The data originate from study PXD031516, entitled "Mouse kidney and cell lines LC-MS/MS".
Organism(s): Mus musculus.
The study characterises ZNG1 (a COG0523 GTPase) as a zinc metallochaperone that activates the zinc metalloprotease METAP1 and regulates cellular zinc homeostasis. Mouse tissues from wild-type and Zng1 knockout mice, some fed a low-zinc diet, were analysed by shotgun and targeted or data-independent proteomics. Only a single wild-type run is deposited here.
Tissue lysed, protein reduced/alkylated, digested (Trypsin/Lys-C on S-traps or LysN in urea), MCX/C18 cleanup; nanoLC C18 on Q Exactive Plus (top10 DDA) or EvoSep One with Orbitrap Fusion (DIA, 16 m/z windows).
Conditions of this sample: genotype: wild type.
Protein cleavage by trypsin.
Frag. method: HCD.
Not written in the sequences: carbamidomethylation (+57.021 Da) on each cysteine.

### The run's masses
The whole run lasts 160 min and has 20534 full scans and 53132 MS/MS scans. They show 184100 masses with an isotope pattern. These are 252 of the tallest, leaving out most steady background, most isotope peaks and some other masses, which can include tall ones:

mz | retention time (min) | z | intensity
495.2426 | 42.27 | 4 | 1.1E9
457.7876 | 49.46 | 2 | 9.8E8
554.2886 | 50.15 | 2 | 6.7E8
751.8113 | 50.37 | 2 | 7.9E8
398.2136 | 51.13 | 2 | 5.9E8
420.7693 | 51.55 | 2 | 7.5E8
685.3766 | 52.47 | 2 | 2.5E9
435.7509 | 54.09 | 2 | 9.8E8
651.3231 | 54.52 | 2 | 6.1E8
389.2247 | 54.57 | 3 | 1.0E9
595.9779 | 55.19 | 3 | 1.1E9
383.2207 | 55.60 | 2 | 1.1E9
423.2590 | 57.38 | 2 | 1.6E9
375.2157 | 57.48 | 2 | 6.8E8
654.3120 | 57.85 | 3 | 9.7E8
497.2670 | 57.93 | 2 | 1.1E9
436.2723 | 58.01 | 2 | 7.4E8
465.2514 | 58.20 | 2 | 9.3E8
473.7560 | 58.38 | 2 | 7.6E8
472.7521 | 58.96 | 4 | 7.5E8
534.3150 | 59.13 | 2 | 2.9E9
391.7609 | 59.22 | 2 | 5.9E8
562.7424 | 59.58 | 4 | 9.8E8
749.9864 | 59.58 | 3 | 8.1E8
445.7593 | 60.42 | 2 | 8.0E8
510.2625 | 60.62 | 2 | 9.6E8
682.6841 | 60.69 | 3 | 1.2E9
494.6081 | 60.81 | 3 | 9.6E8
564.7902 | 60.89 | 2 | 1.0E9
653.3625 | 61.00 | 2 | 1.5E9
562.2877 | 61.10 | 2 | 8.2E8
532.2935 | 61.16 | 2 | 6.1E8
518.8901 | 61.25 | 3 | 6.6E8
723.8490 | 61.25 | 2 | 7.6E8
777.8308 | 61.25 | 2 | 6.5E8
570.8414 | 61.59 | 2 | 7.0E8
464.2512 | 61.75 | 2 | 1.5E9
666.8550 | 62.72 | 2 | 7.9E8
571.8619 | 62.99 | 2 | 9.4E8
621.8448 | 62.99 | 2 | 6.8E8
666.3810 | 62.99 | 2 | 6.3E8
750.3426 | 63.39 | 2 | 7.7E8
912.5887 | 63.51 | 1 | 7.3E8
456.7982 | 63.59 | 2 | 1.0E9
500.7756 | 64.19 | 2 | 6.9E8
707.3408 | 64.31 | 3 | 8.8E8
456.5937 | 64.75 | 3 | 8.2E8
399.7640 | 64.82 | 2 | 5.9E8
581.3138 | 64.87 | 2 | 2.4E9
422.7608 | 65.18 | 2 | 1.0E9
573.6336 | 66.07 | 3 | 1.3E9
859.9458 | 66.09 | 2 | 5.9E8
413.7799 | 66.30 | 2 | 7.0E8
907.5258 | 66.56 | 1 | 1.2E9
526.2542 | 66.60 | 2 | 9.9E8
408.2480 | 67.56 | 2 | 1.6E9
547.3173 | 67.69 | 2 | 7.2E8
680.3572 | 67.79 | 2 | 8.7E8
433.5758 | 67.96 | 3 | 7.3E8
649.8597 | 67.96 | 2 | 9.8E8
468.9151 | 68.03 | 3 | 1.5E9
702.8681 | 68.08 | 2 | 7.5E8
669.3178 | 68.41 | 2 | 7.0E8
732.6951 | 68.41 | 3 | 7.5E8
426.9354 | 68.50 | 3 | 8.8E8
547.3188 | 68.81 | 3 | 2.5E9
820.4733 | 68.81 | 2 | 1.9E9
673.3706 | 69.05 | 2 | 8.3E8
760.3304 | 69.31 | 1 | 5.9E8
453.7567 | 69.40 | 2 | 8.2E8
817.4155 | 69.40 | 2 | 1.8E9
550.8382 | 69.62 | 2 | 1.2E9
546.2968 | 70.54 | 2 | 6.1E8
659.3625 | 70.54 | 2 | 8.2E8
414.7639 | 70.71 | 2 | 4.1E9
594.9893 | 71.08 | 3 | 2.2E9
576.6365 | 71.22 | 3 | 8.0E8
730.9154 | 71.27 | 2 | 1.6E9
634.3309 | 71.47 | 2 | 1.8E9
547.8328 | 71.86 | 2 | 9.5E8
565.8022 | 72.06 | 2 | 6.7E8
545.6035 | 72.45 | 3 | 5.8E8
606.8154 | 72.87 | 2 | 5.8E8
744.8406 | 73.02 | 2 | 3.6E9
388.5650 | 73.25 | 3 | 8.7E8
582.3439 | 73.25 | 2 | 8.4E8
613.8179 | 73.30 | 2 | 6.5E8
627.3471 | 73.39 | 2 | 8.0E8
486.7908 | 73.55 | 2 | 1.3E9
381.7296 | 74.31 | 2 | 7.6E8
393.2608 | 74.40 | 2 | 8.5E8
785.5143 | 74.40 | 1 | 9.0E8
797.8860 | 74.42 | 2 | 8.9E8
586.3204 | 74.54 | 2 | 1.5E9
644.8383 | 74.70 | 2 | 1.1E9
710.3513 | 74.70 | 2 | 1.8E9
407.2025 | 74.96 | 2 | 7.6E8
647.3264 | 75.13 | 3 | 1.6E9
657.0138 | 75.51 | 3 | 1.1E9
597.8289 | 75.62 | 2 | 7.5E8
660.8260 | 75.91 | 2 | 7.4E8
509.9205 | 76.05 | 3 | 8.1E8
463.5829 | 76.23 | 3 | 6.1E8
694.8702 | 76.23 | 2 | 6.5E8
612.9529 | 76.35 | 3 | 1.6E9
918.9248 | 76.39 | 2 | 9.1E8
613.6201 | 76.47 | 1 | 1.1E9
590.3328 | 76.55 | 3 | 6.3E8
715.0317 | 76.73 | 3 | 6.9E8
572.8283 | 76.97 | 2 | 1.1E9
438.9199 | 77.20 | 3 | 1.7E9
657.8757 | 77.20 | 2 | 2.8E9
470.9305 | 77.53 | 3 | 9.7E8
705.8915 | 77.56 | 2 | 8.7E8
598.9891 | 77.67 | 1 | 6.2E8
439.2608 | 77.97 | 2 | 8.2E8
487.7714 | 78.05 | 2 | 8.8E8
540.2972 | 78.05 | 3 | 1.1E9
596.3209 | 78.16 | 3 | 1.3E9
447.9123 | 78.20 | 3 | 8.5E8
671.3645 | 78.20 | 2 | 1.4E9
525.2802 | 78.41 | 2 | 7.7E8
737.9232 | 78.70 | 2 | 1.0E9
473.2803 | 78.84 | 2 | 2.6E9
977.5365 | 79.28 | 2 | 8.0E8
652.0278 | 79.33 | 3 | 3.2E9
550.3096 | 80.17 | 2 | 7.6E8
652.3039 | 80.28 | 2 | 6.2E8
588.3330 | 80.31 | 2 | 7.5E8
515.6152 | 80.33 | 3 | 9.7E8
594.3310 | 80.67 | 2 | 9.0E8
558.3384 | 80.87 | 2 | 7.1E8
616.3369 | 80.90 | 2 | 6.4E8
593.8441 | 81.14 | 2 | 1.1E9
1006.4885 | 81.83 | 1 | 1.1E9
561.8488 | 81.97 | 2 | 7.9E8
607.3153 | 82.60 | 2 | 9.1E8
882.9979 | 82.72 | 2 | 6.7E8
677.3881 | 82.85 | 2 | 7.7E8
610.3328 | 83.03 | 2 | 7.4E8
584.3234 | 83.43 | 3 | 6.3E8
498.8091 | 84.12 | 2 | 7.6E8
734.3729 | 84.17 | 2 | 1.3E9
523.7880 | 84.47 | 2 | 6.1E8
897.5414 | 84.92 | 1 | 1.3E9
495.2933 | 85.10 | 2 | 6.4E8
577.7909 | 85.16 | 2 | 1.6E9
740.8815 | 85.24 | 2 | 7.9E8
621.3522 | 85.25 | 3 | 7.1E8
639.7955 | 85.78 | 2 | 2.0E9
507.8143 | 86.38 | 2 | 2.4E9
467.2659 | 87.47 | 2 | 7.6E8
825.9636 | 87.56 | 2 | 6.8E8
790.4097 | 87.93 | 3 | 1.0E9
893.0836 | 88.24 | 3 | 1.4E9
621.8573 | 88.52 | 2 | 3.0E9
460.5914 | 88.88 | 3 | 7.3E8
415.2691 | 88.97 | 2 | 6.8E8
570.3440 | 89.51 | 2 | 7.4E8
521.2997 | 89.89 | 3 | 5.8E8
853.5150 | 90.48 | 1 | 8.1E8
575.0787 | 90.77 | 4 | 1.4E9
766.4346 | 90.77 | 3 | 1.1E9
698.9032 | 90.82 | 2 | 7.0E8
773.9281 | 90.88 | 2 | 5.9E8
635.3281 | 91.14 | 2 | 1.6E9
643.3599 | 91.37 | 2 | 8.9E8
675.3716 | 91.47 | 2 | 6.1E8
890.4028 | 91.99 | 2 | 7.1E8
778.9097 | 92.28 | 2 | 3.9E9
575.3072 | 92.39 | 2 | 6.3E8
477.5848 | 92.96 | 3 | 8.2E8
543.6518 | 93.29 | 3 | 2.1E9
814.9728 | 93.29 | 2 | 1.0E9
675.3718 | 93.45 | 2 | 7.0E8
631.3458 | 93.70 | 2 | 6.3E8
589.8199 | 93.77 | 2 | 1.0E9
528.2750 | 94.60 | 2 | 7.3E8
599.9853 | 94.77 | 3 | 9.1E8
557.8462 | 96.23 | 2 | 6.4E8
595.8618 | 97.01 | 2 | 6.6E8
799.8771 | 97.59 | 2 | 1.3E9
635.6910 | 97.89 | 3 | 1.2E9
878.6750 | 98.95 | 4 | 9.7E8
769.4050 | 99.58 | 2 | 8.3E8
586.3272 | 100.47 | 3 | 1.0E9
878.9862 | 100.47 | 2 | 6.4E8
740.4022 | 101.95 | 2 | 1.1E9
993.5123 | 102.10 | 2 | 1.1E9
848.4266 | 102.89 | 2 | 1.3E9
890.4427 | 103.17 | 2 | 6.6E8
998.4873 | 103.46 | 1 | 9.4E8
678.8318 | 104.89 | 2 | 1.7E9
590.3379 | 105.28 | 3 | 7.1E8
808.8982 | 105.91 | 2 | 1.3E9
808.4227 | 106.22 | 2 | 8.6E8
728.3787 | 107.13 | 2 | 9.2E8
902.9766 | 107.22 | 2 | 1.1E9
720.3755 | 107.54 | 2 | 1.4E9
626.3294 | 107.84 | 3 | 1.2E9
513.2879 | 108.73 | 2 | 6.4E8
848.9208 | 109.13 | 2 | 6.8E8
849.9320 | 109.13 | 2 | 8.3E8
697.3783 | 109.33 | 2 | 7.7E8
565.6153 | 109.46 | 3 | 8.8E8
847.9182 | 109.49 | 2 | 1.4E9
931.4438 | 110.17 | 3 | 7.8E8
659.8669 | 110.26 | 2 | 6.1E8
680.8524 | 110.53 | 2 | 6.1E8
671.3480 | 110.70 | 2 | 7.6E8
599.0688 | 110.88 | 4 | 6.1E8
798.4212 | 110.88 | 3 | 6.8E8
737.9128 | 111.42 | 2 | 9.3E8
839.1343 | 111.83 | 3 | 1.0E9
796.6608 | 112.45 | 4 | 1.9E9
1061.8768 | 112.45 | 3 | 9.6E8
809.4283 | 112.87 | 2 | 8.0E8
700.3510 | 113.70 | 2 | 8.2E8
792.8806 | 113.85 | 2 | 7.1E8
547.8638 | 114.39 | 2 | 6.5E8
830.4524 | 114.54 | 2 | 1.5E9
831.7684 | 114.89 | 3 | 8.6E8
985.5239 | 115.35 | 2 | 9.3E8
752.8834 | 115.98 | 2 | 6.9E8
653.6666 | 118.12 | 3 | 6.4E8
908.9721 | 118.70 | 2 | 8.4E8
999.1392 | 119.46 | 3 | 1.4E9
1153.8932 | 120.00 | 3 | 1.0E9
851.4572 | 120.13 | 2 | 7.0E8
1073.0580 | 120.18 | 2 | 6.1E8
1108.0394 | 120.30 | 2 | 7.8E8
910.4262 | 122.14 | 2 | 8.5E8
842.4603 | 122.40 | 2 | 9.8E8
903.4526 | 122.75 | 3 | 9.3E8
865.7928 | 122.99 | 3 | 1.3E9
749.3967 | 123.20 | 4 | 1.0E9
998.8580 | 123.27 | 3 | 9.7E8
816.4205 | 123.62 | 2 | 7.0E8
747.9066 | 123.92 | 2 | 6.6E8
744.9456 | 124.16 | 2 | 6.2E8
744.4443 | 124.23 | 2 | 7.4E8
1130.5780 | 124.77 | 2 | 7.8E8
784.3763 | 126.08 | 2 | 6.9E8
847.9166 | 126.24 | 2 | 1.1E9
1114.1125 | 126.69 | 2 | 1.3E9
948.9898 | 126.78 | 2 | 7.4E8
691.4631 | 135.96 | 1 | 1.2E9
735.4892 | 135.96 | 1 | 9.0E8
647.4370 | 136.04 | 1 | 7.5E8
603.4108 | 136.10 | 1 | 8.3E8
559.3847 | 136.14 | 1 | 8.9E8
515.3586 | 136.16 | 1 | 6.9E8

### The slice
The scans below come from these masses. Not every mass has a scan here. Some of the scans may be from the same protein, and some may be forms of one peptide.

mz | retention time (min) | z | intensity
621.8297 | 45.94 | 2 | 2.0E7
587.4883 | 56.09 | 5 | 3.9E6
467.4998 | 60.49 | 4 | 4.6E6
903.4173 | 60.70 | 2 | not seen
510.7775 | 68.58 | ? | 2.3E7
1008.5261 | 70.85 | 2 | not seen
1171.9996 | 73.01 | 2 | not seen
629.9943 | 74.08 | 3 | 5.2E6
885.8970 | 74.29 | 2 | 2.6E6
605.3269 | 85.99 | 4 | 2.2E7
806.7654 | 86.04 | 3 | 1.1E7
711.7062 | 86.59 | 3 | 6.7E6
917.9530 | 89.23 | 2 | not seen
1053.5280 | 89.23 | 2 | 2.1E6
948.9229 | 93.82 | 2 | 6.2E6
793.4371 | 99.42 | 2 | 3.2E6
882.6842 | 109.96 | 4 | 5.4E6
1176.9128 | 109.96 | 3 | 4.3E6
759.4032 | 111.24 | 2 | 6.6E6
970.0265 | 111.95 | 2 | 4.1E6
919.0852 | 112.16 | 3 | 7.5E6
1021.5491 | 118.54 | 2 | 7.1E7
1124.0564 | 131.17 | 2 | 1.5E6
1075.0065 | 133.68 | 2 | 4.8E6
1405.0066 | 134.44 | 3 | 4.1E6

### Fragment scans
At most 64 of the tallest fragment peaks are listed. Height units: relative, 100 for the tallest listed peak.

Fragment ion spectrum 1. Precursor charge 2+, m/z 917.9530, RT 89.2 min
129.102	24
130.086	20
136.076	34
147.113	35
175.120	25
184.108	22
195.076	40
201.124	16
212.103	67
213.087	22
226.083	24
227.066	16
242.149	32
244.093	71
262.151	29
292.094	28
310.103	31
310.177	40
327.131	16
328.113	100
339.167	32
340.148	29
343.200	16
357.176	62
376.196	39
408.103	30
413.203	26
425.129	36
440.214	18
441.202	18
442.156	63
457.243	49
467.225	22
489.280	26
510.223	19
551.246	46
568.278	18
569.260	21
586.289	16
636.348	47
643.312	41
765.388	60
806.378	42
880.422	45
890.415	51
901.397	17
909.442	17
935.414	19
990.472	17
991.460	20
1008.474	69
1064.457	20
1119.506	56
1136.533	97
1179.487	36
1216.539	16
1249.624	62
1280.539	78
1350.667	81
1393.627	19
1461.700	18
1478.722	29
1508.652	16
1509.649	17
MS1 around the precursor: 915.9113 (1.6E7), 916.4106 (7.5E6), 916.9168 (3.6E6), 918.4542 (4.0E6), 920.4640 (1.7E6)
Assignments: 175.120 is y1; 262.151 is y2; 376.196 is y3; 489.280 is y4; 636.348 is y5; 765.388 is y6; 880.422 is y7; 1008.474 is y8; 1136.533 is y9; 1249.624 is y10; 1350.667 is y11; 1478.722 is y12; 244.093 is b2; 357.176 is b3; 586.289 is b5; 990.472 is y8-18; 991.460 is y8-17; 1119.506 is y9-17; 1461.700 is y12-17; 226.083 is b2-18; 227.066 is b2-17; 339.167 is b3-18; 340.148 is b3-17; 467.225 is b4-18; 568.278 is b5-18; 569.260 is b5-17; 909.442 is parent-17(2+); 242.149 is internal LQ; 343.200 is internal LQT
Top hit: QDLQTLQQDEFLNSR (0.99)
Protein: Aftiphilin (Aftph, Q80WT5)

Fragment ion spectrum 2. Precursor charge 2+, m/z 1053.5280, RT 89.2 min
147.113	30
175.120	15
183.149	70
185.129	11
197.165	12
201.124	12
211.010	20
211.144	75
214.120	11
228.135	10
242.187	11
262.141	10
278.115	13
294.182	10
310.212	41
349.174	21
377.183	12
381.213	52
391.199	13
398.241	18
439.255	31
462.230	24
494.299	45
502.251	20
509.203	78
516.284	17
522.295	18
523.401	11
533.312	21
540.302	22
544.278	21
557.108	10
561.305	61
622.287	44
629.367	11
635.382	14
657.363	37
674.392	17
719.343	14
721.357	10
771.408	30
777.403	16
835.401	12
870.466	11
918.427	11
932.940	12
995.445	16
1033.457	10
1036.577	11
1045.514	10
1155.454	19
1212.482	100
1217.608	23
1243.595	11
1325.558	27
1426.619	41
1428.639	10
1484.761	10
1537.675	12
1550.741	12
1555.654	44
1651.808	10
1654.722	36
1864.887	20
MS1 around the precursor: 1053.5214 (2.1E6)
Assignments: 147.113 is y1; 262.141 is y2; 349.174 is y3; 509.203 is y4; 622.287 is y5; 721.357 is y6; 835.401 is y7; 995.445 is y8; 1155.454 is y9; 1212.482 is y10; 1325.558 is y11; 1426.619 is y12; 1555.654 is y13; 1654.722 is y14; 1864.887 is y16; 932.940 is y16(2+); 242.187 is b2; 1484.761 is b13; 310.212 is internal PIV; 439.255 is internal PIVE; 540.302 is internal PIVET
Top hit: KLPIVETLGCCNVICSDK (0.99)
Protein: Calcium-transporting ATPase type 2C member 2 (Atp2c2, A7L9Z8) (or a close relative)

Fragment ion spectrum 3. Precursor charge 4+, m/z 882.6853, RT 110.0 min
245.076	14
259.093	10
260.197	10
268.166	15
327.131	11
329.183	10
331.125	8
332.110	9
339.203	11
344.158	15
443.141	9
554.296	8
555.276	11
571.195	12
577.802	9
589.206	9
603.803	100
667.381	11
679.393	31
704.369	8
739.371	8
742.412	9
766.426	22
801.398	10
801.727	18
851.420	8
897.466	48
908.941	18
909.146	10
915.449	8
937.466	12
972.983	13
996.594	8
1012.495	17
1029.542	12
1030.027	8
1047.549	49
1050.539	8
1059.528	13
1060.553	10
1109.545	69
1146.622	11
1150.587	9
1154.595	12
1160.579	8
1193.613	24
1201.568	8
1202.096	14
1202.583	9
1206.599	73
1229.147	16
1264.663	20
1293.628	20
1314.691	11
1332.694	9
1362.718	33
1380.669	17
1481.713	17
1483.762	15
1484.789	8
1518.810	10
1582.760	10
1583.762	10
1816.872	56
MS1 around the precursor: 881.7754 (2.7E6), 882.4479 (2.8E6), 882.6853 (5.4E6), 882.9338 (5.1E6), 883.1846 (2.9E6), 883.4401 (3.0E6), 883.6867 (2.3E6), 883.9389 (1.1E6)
Assignments: 679.393 is y5; 766.426 is y6; 897.466 is y7; 1012.495 is y8; 1109.545 is y9; 555.276 is y9(2+); 1206.599 is y10; 603.803 is y10(2+); 1293.628 is y11; 1380.669 is y12; 1481.713 is y13; 1582.760 is y14; 1816.872 is y16; 908.941 is y16(2+); 972.983 is y17(2+); 1029.542 is y18(2+); 1193.613 is y21(2+); 1229.147 is y22(2+); 1264.663 is y23(2+); 1362.718 is y25(2+); 344.158 is b3; 1583.762 is b15; 327.131 is b3-17; 1201.568 is b23-17(2+); 245.076 is internal DE; 259.093 is internal EE; 268.166 is internal PVA; 329.183 is internal SQL; 331.125 is internal QSD; 332.110 is internal SDE; 339.203 is internal PVAA; 554.296 is internal PVAASQ
Top hit: SQQSDEEPVAASQLLKPHTTSSPPDMSPFFLR (0.99)
Protein: E3 ubiquitin-protein ligase UBR4 (Ubr4, A2AN08)

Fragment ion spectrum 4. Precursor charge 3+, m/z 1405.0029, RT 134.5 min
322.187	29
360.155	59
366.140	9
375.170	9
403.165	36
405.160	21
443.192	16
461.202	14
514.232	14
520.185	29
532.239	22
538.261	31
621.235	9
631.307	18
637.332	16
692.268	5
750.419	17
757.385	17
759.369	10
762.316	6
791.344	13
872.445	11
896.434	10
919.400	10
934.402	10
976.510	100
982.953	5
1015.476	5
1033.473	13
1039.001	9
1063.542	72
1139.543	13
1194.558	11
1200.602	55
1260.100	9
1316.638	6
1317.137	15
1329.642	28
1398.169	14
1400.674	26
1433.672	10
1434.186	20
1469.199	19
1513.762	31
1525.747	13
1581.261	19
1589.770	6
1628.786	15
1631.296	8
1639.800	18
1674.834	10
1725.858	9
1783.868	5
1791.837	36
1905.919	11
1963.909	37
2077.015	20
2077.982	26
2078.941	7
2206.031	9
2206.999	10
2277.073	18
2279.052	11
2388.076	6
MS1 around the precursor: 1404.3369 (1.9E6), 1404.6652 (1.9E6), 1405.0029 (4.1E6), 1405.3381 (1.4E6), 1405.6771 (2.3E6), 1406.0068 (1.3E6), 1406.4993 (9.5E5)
Assignments: 322.187 is y2; 538.261 is y4; 637.332 is y5; 750.419 is y6; 976.510 is y8; 1063.542 is y9; 1200.602 is y10; 1329.642 is y11; 1400.674 is y12; 1513.762 is y13; 757.385 is y13(2+); 1628.786 is y14; 1791.837 is y15; 896.434 is y15(2+); 1963.909 is y17; 2077.015 is y18; 1039.001 is y18(2+); 2206.031 is y19; 2277.073 is y20; 1316.638 is y23(2+); 1398.169 is y24(2+); 1433.672 is y25(2+); 1469.199 is y26(2+); 1525.747 is y27(2+); 1589.770 is y28(2+); 1674.834 is y30(2+); 403.165 is b3; 762.316 is b6; 934.402 is b8; 1033.473 is b9; 2388.076 is y21-17; 1194.558 is y21-17(2+); 1581.261 is y28-17(2+); 375.170 is a3; 360.155 is internal PFD; 405.160 is internal CPF; 461.202 is internal PFDT; 520.185 is internal CPFD; 532.239 is internal PFDTA; 631.307 is internal PFDTAV; 1317.137 is y23(2+) isotope; 1434.186 is y25(2+) isotope
Top hit: LECPFDTAVQLAAYNLQAELGDYDLAEHSPELVSEFR selected as M+2 (0.95); LECPFDTAVQ[Deamidated]LAAYNLQAELGDYDLAEHSPELVSEFR selected as M+1 (0.05)
Protein: Band 4.1-like protein 5 (Epb41l5, Q8BGS1)

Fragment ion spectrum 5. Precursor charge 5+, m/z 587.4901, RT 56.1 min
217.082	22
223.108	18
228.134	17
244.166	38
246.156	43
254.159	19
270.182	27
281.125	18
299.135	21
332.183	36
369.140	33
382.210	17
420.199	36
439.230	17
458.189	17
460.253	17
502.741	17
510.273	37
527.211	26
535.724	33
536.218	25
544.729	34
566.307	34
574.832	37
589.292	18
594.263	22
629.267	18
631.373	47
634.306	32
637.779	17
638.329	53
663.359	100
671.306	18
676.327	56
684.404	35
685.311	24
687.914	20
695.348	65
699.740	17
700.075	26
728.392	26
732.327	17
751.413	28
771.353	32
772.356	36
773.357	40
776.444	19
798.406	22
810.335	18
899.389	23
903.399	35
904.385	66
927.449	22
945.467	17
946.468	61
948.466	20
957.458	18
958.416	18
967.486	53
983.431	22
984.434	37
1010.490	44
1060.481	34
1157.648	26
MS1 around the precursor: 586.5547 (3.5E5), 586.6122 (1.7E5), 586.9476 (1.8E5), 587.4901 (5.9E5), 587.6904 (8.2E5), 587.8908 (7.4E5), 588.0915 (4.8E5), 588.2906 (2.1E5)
Assignments: 244.166 is y2; 566.307 is y6; 663.359 is y7; 332.183 is y7(2+); 776.444 is y8; 1157.648 is y12; 728.392 is y15(2+); 458.189 is b8-17(2+); 544.729 is b10-18(2+); 594.263 is b11-18(2+)
Top hit: QHEHGTNQSSVCLPSNPGVQLPAGGHPK (0.60); another sequence or form (0.40)
Protein: Protein cordon-bleu (Cobl, Q5NBX1), if the peptide is right

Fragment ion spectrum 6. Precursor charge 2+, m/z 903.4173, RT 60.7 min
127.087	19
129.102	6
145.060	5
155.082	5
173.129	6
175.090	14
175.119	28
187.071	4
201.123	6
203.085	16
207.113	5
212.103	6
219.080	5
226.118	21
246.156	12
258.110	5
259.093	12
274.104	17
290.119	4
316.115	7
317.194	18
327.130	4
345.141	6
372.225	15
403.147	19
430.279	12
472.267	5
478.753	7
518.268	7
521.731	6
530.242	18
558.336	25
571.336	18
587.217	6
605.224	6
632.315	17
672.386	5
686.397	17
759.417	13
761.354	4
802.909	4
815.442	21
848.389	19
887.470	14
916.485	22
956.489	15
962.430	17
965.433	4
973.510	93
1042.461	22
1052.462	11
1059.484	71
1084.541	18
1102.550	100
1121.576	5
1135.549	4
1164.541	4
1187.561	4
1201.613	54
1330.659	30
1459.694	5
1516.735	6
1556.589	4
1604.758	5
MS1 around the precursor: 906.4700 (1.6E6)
Assignments: 175.119 is y1; 246.156 is y2; 317.194 is y3; 430.279 is y4; 558.336 is y6; 686.397 is y7; 815.442 is y8; 916.485 is y9; 973.510 is y10; 1102.550 is y11; 1201.613 is y12; 1330.659 is y13; 1459.694 is y14; 1516.735 is y15; 203.085 is b2; 290.119 is b3; 605.224 is b6; 956.489 is y10-17; 1084.541 is y11-18; 587.217 is b6-18; 175.090 is a2; 145.060 is internal SG; 187.071 is internal GE; 219.080 is internal MS; 258.110 is internal EQ; 259.093 is internal EE; 274.104 is internal SGE; 316.115 is internal GEE; 403.147 is internal SGEE
Top hit: AMSGEEVEGTEQGALAAR (0.90)
Protein: Calcium-transporting ATPase type 2C member 2 (Atp2c2, A7L9Z8)

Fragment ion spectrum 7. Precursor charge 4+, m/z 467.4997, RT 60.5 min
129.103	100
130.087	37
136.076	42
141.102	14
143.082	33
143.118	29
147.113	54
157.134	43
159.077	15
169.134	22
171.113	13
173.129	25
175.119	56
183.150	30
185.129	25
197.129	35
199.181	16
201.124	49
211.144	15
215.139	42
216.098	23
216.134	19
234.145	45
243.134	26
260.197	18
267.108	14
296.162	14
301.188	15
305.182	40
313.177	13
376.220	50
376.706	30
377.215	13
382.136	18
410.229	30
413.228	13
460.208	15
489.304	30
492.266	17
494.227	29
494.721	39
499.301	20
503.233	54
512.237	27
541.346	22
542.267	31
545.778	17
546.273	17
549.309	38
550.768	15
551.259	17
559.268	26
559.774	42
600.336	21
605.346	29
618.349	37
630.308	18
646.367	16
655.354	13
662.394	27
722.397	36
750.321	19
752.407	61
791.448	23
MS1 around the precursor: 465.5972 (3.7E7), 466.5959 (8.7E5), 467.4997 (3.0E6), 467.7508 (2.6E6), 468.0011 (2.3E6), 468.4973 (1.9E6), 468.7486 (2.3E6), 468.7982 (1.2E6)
Assignments: 147.113 is y1; 234.145 is y2; 305.182 is y3; 376.220 is y4; 489.304 is y5; 618.349 is y6; 512.237 is b10(2+); 129.103 is y1-18; 130.087 is y1-17; 216.134 is y2-18; 600.336 is y6-18; 460.208 is b9-17(2+); 503.233 is b10-18(2+); 559.774 is b11-18(2+); 216.098 is internal AGS
Top hit: QGMKPEHAGSLIELAASK (0.90)
Protein: E3 ubiquitin-protein ligase UBR4 (Ubr4, A2AN08)

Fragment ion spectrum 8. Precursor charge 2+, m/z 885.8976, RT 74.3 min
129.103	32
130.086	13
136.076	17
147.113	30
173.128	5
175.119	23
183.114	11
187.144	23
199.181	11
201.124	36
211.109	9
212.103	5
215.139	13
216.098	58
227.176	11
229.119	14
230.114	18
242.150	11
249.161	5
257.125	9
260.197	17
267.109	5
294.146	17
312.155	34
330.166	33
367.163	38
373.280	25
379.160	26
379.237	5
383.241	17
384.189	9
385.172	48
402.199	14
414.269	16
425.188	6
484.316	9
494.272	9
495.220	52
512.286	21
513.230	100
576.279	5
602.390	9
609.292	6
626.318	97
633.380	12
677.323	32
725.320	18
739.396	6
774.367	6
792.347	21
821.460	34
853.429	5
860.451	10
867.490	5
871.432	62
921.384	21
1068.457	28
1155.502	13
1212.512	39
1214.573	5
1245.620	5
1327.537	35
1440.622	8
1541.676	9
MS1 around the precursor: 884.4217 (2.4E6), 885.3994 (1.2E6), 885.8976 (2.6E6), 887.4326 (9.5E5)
Assignments: 175.119 is y1; 576.279 is y5; 677.323 is y6; 792.347 is y7; 921.384 is y8; 1068.457 is y9; 1155.502 is y10; 1212.512 is y11; 1327.537 is y12; 1440.622 is y13; 1541.676 is y14; 229.119 is b2; 330.166 is b3; 211.109 is b2-18; 312.155 is b3-18; 201.124 is a2
Top hit: EVTLDGSFEDTGNTER selected as M+1 (0.99)
Protein: Aftiphilin (Aftph, Q80WT5)

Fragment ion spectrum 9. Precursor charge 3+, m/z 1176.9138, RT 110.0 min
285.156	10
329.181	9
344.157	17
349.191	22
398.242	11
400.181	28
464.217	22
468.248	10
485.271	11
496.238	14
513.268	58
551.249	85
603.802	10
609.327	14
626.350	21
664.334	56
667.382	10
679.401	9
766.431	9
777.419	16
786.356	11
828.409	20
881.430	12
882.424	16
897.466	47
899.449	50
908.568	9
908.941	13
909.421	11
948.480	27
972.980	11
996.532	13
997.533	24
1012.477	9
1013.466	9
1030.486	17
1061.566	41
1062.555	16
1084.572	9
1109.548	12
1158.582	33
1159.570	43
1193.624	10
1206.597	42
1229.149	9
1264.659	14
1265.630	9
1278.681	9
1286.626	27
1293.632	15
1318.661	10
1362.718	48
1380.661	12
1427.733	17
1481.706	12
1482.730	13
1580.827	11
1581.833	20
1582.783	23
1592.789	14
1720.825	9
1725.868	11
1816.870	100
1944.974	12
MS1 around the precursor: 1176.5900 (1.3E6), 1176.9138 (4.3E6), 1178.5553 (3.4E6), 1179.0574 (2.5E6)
Assignments: 679.401 is y5; 766.431 is y6; 897.466 is y7; 1012.477 is y8; 1109.548 is y9; 1206.597 is y10; 603.802 is y10(2+); 1293.632 is y11; 1380.661 is y12; 1481.706 is y13; 1582.783 is y14; 1816.870 is y16; 908.941 is y16(2+); 1944.974 is y17; 972.980 is y17(2+); 1193.624 is y21(2+); 1229.149 is y22(2+); 1264.659 is y23(2+); 1362.718 is y25(2+); 1592.789 is y29(2+); 1720.825 is y31(2+); 344.157 is b3; 1482.730 is y27-18(2+); 329.181 is internal SQL
Top hit: SQQSDEEPVAASQLLKPHTTSSPPDMSPFFLR selected as M+1 (0.99)
Protein: E3 ubiquitin-protein ligase UBR4 (Ubr4, A2AN08)

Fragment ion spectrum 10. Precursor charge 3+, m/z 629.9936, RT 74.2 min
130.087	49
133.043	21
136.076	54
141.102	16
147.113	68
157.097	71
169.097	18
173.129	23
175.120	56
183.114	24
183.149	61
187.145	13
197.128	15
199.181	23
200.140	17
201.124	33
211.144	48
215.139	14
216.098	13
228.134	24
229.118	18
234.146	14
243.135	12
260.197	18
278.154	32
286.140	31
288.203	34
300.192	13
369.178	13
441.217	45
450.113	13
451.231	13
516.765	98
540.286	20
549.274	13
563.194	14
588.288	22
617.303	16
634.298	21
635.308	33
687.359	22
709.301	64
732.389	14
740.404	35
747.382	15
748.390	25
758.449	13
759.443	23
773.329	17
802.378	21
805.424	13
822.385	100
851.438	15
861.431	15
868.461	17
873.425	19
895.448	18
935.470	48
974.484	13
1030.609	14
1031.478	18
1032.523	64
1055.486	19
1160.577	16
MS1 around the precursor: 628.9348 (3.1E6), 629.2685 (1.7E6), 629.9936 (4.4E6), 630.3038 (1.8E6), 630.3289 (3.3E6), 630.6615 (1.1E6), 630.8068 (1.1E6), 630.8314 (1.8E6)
Assignments: 147.113 is y1; 278.154 is y2; 441.217 is y3; 540.286 is y4; 740.404 is y6; 868.461 is y7; 211.144 is b2; 805.424 is b8; 130.087 is y1-17; 851.438 is y7-17; 617.303 is b6-18; 183.149 is a2; 300.192 is internal SLV; 136.076 is immonium Y
Top hit: LPHDATLGSQQSLVYMK (0.99)
Protein: Protein cordon-bleu (Cobl, Q5NBX1)

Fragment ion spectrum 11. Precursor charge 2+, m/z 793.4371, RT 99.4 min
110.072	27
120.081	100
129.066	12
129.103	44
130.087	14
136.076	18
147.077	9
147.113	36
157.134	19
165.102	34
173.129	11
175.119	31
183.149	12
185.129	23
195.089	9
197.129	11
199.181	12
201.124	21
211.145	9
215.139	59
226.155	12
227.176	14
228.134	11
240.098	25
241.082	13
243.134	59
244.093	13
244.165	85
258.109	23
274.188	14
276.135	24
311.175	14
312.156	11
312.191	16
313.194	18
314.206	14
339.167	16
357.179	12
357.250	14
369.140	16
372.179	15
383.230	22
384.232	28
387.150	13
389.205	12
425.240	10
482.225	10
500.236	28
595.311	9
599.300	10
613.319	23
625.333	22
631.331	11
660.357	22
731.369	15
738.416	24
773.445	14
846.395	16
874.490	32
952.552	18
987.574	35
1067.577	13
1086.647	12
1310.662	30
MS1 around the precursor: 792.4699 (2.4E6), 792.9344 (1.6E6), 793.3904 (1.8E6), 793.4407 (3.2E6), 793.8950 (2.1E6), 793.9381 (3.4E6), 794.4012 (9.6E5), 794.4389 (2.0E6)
Assignments: 147.113 is y1; 244.165 is y2; 357.250 is y3; 660.357 is y6; 773.445 is y7; 874.490 is y8; 987.574 is y9; 1086.647 is y10; 243.134 is b2; 372.179 is b3; 500.236 is b4; 599.300 is b5; 129.103 is y1-18; 130.087 is y1-17; 226.155 is y2-18; 482.225 is b4-18; 215.139 is a2; 314.206 is internal VLT; 339.167 is internal EQV-18; 357.179 is internal EQV; 369.140 is internal EEQ-18; 387.150 is internal EEQ; 389.205 is internal TISS
Top hit: LEEQVLTISSEIPK (0.99)
Protein: RAD50-interacting protein 1 (Rint1, Q8BZ36)

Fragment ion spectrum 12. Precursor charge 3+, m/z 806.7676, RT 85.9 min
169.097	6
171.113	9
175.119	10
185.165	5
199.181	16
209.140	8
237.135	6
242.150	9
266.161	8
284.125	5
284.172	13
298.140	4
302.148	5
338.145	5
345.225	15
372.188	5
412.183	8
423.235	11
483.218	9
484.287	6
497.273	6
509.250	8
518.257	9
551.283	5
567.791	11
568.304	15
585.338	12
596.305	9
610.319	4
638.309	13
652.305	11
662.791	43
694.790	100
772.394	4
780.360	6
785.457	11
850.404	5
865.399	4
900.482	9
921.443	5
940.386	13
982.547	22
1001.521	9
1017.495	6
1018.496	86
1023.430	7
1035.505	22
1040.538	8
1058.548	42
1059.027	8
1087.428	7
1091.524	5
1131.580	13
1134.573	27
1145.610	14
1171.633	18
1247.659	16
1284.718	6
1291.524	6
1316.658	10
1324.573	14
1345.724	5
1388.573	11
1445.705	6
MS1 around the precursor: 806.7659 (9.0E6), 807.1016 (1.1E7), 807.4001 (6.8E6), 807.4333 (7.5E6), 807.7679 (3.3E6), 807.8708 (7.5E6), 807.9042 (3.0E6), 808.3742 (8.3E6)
Assignments: 284.172 is y2; 484.287 is y4; 585.338 is y5; 785.457 is y7; 900.482 is y8; 1001.521 is y9; 1058.548 is y10; 1171.633 is y11; 1284.718 is y12; 171.113 is b2; 242.150 is b3; 638.309 is b6; 1035.505 is b10; 518.257 is b10(2+); 1134.573 is b11; 567.791 is b11(2+); 1247.659 is b12; 266.161 is y2-18; 568.304 is y5-17; 1040.538 is y10-18; 1017.495 is b10-18; 509.250 is b10-18(2+); 169.097 is internal PA; 497.273 is internal PATQV
Top hit: GLAMQHPATQVLIGTDSITSLHK (0.99)
Protein: E3 ubiquitin-protein ligase UBR4 (Ubr4, A2AN08)

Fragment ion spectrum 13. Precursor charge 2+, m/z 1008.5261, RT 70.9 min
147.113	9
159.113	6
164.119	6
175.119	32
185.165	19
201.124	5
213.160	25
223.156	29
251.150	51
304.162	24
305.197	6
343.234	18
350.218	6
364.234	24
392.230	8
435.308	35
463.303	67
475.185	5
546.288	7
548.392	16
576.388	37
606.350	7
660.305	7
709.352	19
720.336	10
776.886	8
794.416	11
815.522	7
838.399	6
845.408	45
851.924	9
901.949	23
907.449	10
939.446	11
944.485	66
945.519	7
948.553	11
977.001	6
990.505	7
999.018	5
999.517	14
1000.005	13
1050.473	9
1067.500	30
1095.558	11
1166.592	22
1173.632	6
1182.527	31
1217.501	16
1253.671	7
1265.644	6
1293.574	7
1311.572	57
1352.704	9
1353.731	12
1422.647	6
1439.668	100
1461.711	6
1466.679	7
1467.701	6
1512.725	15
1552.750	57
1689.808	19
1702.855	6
Assignments: 147.113 is y1; 343.234 is y3; 945.519 is y9; 1173.632 is y11; 794.416 is y15(2+); 1467.701 is b14-18; 159.113 is a2; 999.517 is parent-18(2+); 1000.005 is parent-17(2+)
Top hit: SVQNGNDKDITAELSTPVK (0.60); another sequence or form (0.40)
Protein: Aftiphilin (Aftph, Q80WT5), if the peptide is right

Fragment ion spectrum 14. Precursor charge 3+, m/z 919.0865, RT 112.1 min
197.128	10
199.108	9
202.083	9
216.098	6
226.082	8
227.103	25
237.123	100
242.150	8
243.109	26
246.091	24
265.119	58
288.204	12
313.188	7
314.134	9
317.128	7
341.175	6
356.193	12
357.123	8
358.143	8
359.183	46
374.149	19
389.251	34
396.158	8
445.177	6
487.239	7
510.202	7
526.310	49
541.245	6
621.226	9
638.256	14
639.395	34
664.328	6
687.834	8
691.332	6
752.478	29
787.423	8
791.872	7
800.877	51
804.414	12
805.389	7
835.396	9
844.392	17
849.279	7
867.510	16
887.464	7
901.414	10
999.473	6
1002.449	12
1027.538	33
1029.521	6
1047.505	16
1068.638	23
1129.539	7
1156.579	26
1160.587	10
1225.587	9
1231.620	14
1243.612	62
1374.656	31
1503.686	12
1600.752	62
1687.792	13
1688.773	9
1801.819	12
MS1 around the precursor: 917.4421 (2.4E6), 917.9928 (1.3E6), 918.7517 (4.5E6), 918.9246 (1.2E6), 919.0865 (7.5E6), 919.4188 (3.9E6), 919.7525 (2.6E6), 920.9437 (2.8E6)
Assignments: 288.204 is y2; 389.251 is y3; 526.310 is y4; 639.395 is y5; 752.478 is y6; 867.510 is y7; 1027.538 is y8; 1156.579 is y9; 1243.612 is y10; 1374.656 is y11; 687.834 is y11(2+); 1503.686 is y12; 1600.752 is y13; 800.877 is y13(2+); 1687.792 is y14; 844.392 is y14(2+); 1801.819 is y15; 901.414 is y15(2+); 1002.449 is y17(2+); 265.119 is b2; 396.158 is b3; 510.202 is b4; 638.256 is b5; 1225.587 is y10-18; 791.872 is y13-18(2+); 835.396 is y14-18(2+); 621.226 is b5-17; 237.123 is a2; 199.108 is internal PE-28; 202.083 is internal NS; 227.103 is internal PE; 242.150 is internal QL; 243.109 is internal NQ; 246.091 is internal MN; 313.188 is internal QLA; 314.134 is internal SPE; 317.128 is internal AMN; 356.193 is internal NQL; 358.143 is internal PEM; 374.149 is internal MNQ; 445.177 is internal SPEM
Top hit: TYMNQLAMNSPEMSECDILHTLR selected as M+1 (0.99)
Protein: E3 ubiquitin-protein ligase UBR4 (Ubr4, A2AN08)

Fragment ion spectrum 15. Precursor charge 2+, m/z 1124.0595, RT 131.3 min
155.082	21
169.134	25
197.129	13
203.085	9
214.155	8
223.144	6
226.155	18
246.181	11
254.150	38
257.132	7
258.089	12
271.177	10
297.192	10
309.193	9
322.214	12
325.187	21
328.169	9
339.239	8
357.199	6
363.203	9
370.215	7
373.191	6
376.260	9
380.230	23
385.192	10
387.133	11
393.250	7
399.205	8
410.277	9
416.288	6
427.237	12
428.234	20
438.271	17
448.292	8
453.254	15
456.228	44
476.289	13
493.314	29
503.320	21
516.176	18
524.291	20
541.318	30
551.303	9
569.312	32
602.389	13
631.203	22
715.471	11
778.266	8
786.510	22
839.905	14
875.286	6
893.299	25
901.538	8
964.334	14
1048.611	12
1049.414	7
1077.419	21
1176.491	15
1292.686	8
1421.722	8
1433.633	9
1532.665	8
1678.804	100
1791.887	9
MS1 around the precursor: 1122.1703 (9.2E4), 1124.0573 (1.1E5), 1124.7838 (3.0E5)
Assignments: 246.181 is y2; 416.288 is y4; 503.320 is y5; 602.389 is y6; 715.471 is y7; 786.510 is y8; 901.538 is y9; 1048.611 is y10; 1292.686 is y12; 1421.722 is y13; 1678.804 is y15; 839.905 is y15(2+); 1791.887 is y16; 155.082 is b2; 254.150 is b3; 385.192 is b4; 456.228 is b5; 569.312 is b6; 551.303 is b6-18; 226.155 is a3; 357.199 is a4; 428.234 is a5; 541.318 is a6; 169.134 is internal PV-28; 197.129 is internal PV; 203.085 is internal MA; 258.089 is internal PC; 328.169 is internal PVM; 387.133 is internal PCE; 399.205 is internal PVMA; 516.176 is internal PCEE; 631.203 is internal PCEED
Top hit: GPVMALPCEEDFDALVSAVVK (0.99)
Protein: DNA-binding protein SMUBP-2 (Ighmbp2, P40694)

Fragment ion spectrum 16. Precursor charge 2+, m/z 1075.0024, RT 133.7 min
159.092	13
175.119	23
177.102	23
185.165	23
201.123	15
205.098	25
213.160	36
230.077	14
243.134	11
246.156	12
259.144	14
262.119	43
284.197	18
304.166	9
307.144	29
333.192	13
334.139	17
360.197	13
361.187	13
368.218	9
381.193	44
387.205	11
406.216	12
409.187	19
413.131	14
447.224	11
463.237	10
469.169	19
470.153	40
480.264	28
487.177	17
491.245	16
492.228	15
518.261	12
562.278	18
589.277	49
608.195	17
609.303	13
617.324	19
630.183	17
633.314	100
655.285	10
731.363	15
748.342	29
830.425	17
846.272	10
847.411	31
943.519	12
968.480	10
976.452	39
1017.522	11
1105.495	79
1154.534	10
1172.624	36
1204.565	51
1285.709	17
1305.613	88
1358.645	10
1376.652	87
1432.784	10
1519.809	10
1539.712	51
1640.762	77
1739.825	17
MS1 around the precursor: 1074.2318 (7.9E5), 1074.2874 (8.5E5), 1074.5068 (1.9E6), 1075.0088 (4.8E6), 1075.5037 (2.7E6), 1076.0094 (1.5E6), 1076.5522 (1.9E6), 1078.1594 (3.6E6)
Assignments: 333.192 is y2; 480.264 is y3; 617.324 is y4; 731.363 is y5; 830.425 is y6; 943.519 is y7; 1172.624 is y9; 1285.709 is y10; 1432.784 is y11; 1519.809 is y12; 413.131 is b4; 470.153 is b5; 630.183 is b6; 463.237 is y3-17; 846.272 is b8-18; 159.092 is immonium W
Top hit: [Gln->pyro-Glu]-QEGDGCSFITQLVNHFWK (0.90)
Protein: E3 ubiquitin-protein ligase UBR4 (Ubr4, A2AN08)
Likely interfering peptide: GFGFVTYATVEEVDAAMNAR/2 at m/z 1074.51, with 175.119 is y1; 205.098 is b2; 246.156 is y2; 262.119 is b3; 360.197 is y3; 409.187 is b4; 562.278 is y5; 609.303 is b6; 633.314 is y6; 748.342 is y7; 847.411 is y8; 976.452 is y9; 1105.495 is y10; 1204.565 is y11; 1305.613 is y12; 1376.652 is y13; 1539.712 is y14; 1640.762 is y15; 1739.825 is y16

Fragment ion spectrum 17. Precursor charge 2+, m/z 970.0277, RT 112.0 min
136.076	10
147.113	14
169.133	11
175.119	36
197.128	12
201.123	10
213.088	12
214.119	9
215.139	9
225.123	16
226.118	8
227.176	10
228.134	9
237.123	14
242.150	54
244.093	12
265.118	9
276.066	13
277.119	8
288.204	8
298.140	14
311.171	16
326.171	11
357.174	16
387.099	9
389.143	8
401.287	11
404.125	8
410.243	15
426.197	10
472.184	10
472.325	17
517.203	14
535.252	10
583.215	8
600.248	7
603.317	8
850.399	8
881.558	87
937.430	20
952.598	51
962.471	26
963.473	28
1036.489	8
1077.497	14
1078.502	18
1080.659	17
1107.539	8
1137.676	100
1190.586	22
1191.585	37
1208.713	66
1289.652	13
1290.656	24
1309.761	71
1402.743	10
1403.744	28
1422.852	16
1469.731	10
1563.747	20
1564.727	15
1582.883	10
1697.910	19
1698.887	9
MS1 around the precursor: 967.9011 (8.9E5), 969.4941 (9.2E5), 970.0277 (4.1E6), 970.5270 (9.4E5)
Assignments: 175.119 is y1; 288.204 is y2; 401.287 is y3; 472.325 is y4; 881.558 is y8; 952.598 is y9; 1080.659 is y10; 1137.676 is y11; 1208.713 is y12; 1309.761 is y13; 1422.852 is y14; 1582.883 is y15; 1697.910 is y16; 242.150 is b2; 357.174 is b3; 517.203 is b4; 225.123 is b2-17; 197.128 is internal LT-18; 215.139 is internal LT; 226.118 is internal PQ; 227.176 is internal LL; 244.093 is internal QD; 276.066 is internal DC; 404.125 is internal QDC; 410.243 is internal PQAL
Top hit: IQDCLTAGQAPQALALLR (0.99)
Protein: Protein timeless homolog (Timeless, Q9R1X4)

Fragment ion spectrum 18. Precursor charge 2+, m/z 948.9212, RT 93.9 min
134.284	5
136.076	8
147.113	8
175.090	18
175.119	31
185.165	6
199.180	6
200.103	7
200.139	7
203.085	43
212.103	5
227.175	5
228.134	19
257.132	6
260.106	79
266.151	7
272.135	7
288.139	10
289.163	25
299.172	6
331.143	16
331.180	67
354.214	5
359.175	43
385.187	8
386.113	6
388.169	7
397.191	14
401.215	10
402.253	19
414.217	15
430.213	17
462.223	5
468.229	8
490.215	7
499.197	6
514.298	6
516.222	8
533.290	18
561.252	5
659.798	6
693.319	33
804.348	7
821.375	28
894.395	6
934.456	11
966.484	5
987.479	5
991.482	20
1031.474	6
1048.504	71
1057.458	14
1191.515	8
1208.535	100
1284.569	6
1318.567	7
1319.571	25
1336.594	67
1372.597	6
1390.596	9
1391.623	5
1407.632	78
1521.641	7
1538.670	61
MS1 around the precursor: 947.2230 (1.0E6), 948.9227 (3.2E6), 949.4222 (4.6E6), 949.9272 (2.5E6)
Assignments: 175.119 is y1; 289.163 is y2; 533.290 is y4; 693.319 is y5; 821.375 is y6; 934.456 is y7; 991.482 is y8; 1048.504 is y9; 1208.535 is y10; 1336.594 is y11; 1407.632 is y12; 1538.670 is y13; 203.085 is b2; 260.106 is b3; 359.175 is b4; 490.215 is b5; 561.252 is b6; 272.135 is y2-17; 804.348 is y6-17; 1031.474 is y9-17; 1191.515 is y10-17; 1319.571 is y11-17; 1390.596 is y12-17; 1521.641 is y13-17; 175.090 is a2; 331.180 is a4; 462.223 is a5; 200.103 is internal AQ; 200.139 is internal LN-28; 228.134 is internal LN; 288.139 is internal GVM; 299.172 is internal GLQ; 331.143 is internal MAQ; 430.213 is internal VMAQ
Top hit: MAGVMAQCGGLQCMLNR (0.99)
Protein: E3 ubiquitin-protein ligase UBR4 (Ubr4, A2AN08)

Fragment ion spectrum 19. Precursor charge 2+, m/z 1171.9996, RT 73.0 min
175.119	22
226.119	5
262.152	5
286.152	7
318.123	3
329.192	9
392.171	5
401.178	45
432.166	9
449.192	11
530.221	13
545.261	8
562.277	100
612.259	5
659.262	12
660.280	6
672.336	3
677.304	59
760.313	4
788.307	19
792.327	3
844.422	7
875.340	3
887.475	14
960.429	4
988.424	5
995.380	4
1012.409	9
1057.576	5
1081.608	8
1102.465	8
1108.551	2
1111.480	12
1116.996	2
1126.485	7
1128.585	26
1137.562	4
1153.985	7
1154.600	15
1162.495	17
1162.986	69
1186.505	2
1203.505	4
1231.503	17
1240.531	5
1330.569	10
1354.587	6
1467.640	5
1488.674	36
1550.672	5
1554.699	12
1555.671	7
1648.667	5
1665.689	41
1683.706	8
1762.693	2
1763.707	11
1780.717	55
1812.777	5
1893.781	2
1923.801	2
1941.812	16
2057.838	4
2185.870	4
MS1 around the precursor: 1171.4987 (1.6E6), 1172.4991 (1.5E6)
Assignments: no ion series assigned
Top hit: unidentified

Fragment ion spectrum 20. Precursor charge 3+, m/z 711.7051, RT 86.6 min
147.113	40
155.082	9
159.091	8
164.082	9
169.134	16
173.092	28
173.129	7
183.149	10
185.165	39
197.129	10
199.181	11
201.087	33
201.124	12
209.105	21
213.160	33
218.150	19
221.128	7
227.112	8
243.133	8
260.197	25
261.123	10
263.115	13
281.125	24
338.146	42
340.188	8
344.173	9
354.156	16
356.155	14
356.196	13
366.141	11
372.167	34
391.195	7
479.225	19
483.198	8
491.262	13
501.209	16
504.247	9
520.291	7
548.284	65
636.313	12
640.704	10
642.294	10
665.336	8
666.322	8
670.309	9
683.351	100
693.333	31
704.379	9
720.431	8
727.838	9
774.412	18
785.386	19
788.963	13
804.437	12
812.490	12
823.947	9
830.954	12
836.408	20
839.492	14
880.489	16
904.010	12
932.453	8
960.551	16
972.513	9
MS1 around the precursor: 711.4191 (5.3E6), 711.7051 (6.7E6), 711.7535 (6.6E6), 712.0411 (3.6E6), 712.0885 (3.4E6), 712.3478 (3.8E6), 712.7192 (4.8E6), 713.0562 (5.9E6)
Assignments: 147.113 is y1; 260.197 is y2; 812.490 is y7; 972.513 is y8; 704.379 is y12(2+); 804.437 is y14(2+); 201.087 is b2; 173.092 is a2
Top hit: AEEPVTVVQAHCPVQLDLK (0.90)
Protein: DNA-binding protein SMUBP-2 (Ighmbp2, P40694)

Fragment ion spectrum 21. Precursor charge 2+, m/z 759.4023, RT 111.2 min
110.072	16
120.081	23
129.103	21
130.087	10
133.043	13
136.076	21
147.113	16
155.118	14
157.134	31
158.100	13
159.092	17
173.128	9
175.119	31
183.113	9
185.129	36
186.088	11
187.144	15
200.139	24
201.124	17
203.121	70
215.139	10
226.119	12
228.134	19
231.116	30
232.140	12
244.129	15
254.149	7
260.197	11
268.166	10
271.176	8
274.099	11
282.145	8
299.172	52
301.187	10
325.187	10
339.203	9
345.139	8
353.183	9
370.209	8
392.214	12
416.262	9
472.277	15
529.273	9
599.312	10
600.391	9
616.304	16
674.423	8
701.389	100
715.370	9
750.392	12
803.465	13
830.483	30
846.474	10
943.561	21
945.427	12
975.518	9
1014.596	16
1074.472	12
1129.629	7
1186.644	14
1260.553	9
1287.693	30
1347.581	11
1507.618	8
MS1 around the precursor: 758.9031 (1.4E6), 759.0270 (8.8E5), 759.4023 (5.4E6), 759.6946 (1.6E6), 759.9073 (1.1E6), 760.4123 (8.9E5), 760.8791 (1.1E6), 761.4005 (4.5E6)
Assignments: 175.119 is y1; 232.140 is y2; 416.262 is y4; 600.391 is y6; 830.483 is y8; 943.561 is y9; 472.277 is y9(2+); 1014.596 is y10; 1129.629 is y11; 1186.644 is y12; 1287.693 is y13; 231.116 is b2; 203.121 is a2; 750.392 is parent-18(2+); 345.139 is internal TGDA
Top hit: MVTGDALETALAIGR (0.99)
Protein: Calcium-transporting ATPase type 2C member 2 (Atp2c2, A7L9Z8)
Likely interfering peptide: LANLAATICSWEDDVSHSSAK/3 at m/z 759.03, with 147.113 is y1; 185.129 is b2; 299.172 is b3; 392.214 is y4; 529.273 is y5; 616.304 is y6; 715.370 is y7; 945.427 is y9; 1074.472 is y10; 1260.553 is y11; 1347.581 is y12; 1507.618 is y13

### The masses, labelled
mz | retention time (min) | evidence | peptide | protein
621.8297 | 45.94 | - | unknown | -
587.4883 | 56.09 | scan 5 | QHEHGTNQSSVCLPSNPGVQLPAGGHPK (uncertain) | Cobl, if the peptide is right
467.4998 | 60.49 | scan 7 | QGMKPEHAGSLIELAASK | Ubr4
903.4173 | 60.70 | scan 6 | AMSGEEVEGTEQGALAAR | Atp2c2
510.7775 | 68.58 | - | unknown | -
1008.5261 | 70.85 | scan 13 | SVQNGNDKDITAELSTPVK (uncertain) | Aftph, if the peptide is right
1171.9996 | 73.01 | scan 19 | unknown | -
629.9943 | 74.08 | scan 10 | LPHDATLGSQQSLVYMK | Cobl
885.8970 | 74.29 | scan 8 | EVTLDGSFEDTGNTER selected as M+1 | Aftph
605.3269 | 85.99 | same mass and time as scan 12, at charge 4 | GLAMQHPATQVLIGTDSITSLHK | Ubr4
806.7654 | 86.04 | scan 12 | GLAMQHPATQVLIGTDSITSLHK | Ubr4
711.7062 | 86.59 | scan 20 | AEEPVTVVQAHCPVQLDLK | Ighmbp2
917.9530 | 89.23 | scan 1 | QDLQTLQQDEFLNSR | Aftph
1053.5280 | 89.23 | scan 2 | KLPIVETLGCCNVICSDK | Atp2c2 (or a close relative)
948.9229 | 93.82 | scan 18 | MAGVMAQCGGLQCMLNR | Ubr4
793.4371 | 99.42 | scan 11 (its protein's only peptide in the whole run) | LEEQVLTISSEIPK | Rint1 (rests on one peptide)
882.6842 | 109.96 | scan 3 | SQQSDEEPVAASQLLKPHTTSSPPDMSPFFLR | Ubr4
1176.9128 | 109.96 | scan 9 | SQQSDEEPVAASQLLKPHTTSSPPDMSPFFLR selected as M+1 | Ubr4
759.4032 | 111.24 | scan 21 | MVTGDALETALAIGR | Atp2c2
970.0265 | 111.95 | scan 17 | IQDCLTAGQAPQALALLR | Timeless
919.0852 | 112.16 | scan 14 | TYMNQLAMNSPEMSECDILHTLR selected as M+1 | Ubr4
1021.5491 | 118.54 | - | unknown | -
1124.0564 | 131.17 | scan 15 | GPVMALPCEEDFDALVSAVVK | Ighmbp2
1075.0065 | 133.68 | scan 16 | [Gln->pyro-Glu]-QEGDGCSFITQLVNHFWK | Ubr4
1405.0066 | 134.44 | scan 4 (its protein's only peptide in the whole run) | LECPFDTAVQLAAYNLQAELGDYDLAEHSPELVSEFR selected as M+2 | Epb41l5 (rests on one peptide)

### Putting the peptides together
- Scans 1 and 8: 2 peptides of Aftiphilin (Aftph, Q80WT5). These scans cover residues 278-293 and 315-329 of its 931 residues. Scan 13 may belong here too.
- Scans 2, 6 and 21: 3 peptides of Calcium-transporting ATPase type 2C member 2 (Atp2c2, A7L9Z8). These scans cover residues 361-378, 596-610 and 621-638 of its 944 residues. 1 of the peptides could also come from a close relative.
- Scans 3, 7, 9, 12, 14, 16 and 18: 6 peptides of E3 ubiquitin-protein ligase UBR4 (Ubr4, A2AN08). These scans cover residues 1018-1040, 1061-1078, 2611-2628, 3108-3139, 4472-4488 and 4725-4747 of its 5180 residues.
- Scans 15 and 20: 2 peptides of DNA-binding protein SMUBP-2 (Ighmbp2, P40694). These scans cover residues 810-828 and 870-890 of its 993 residues.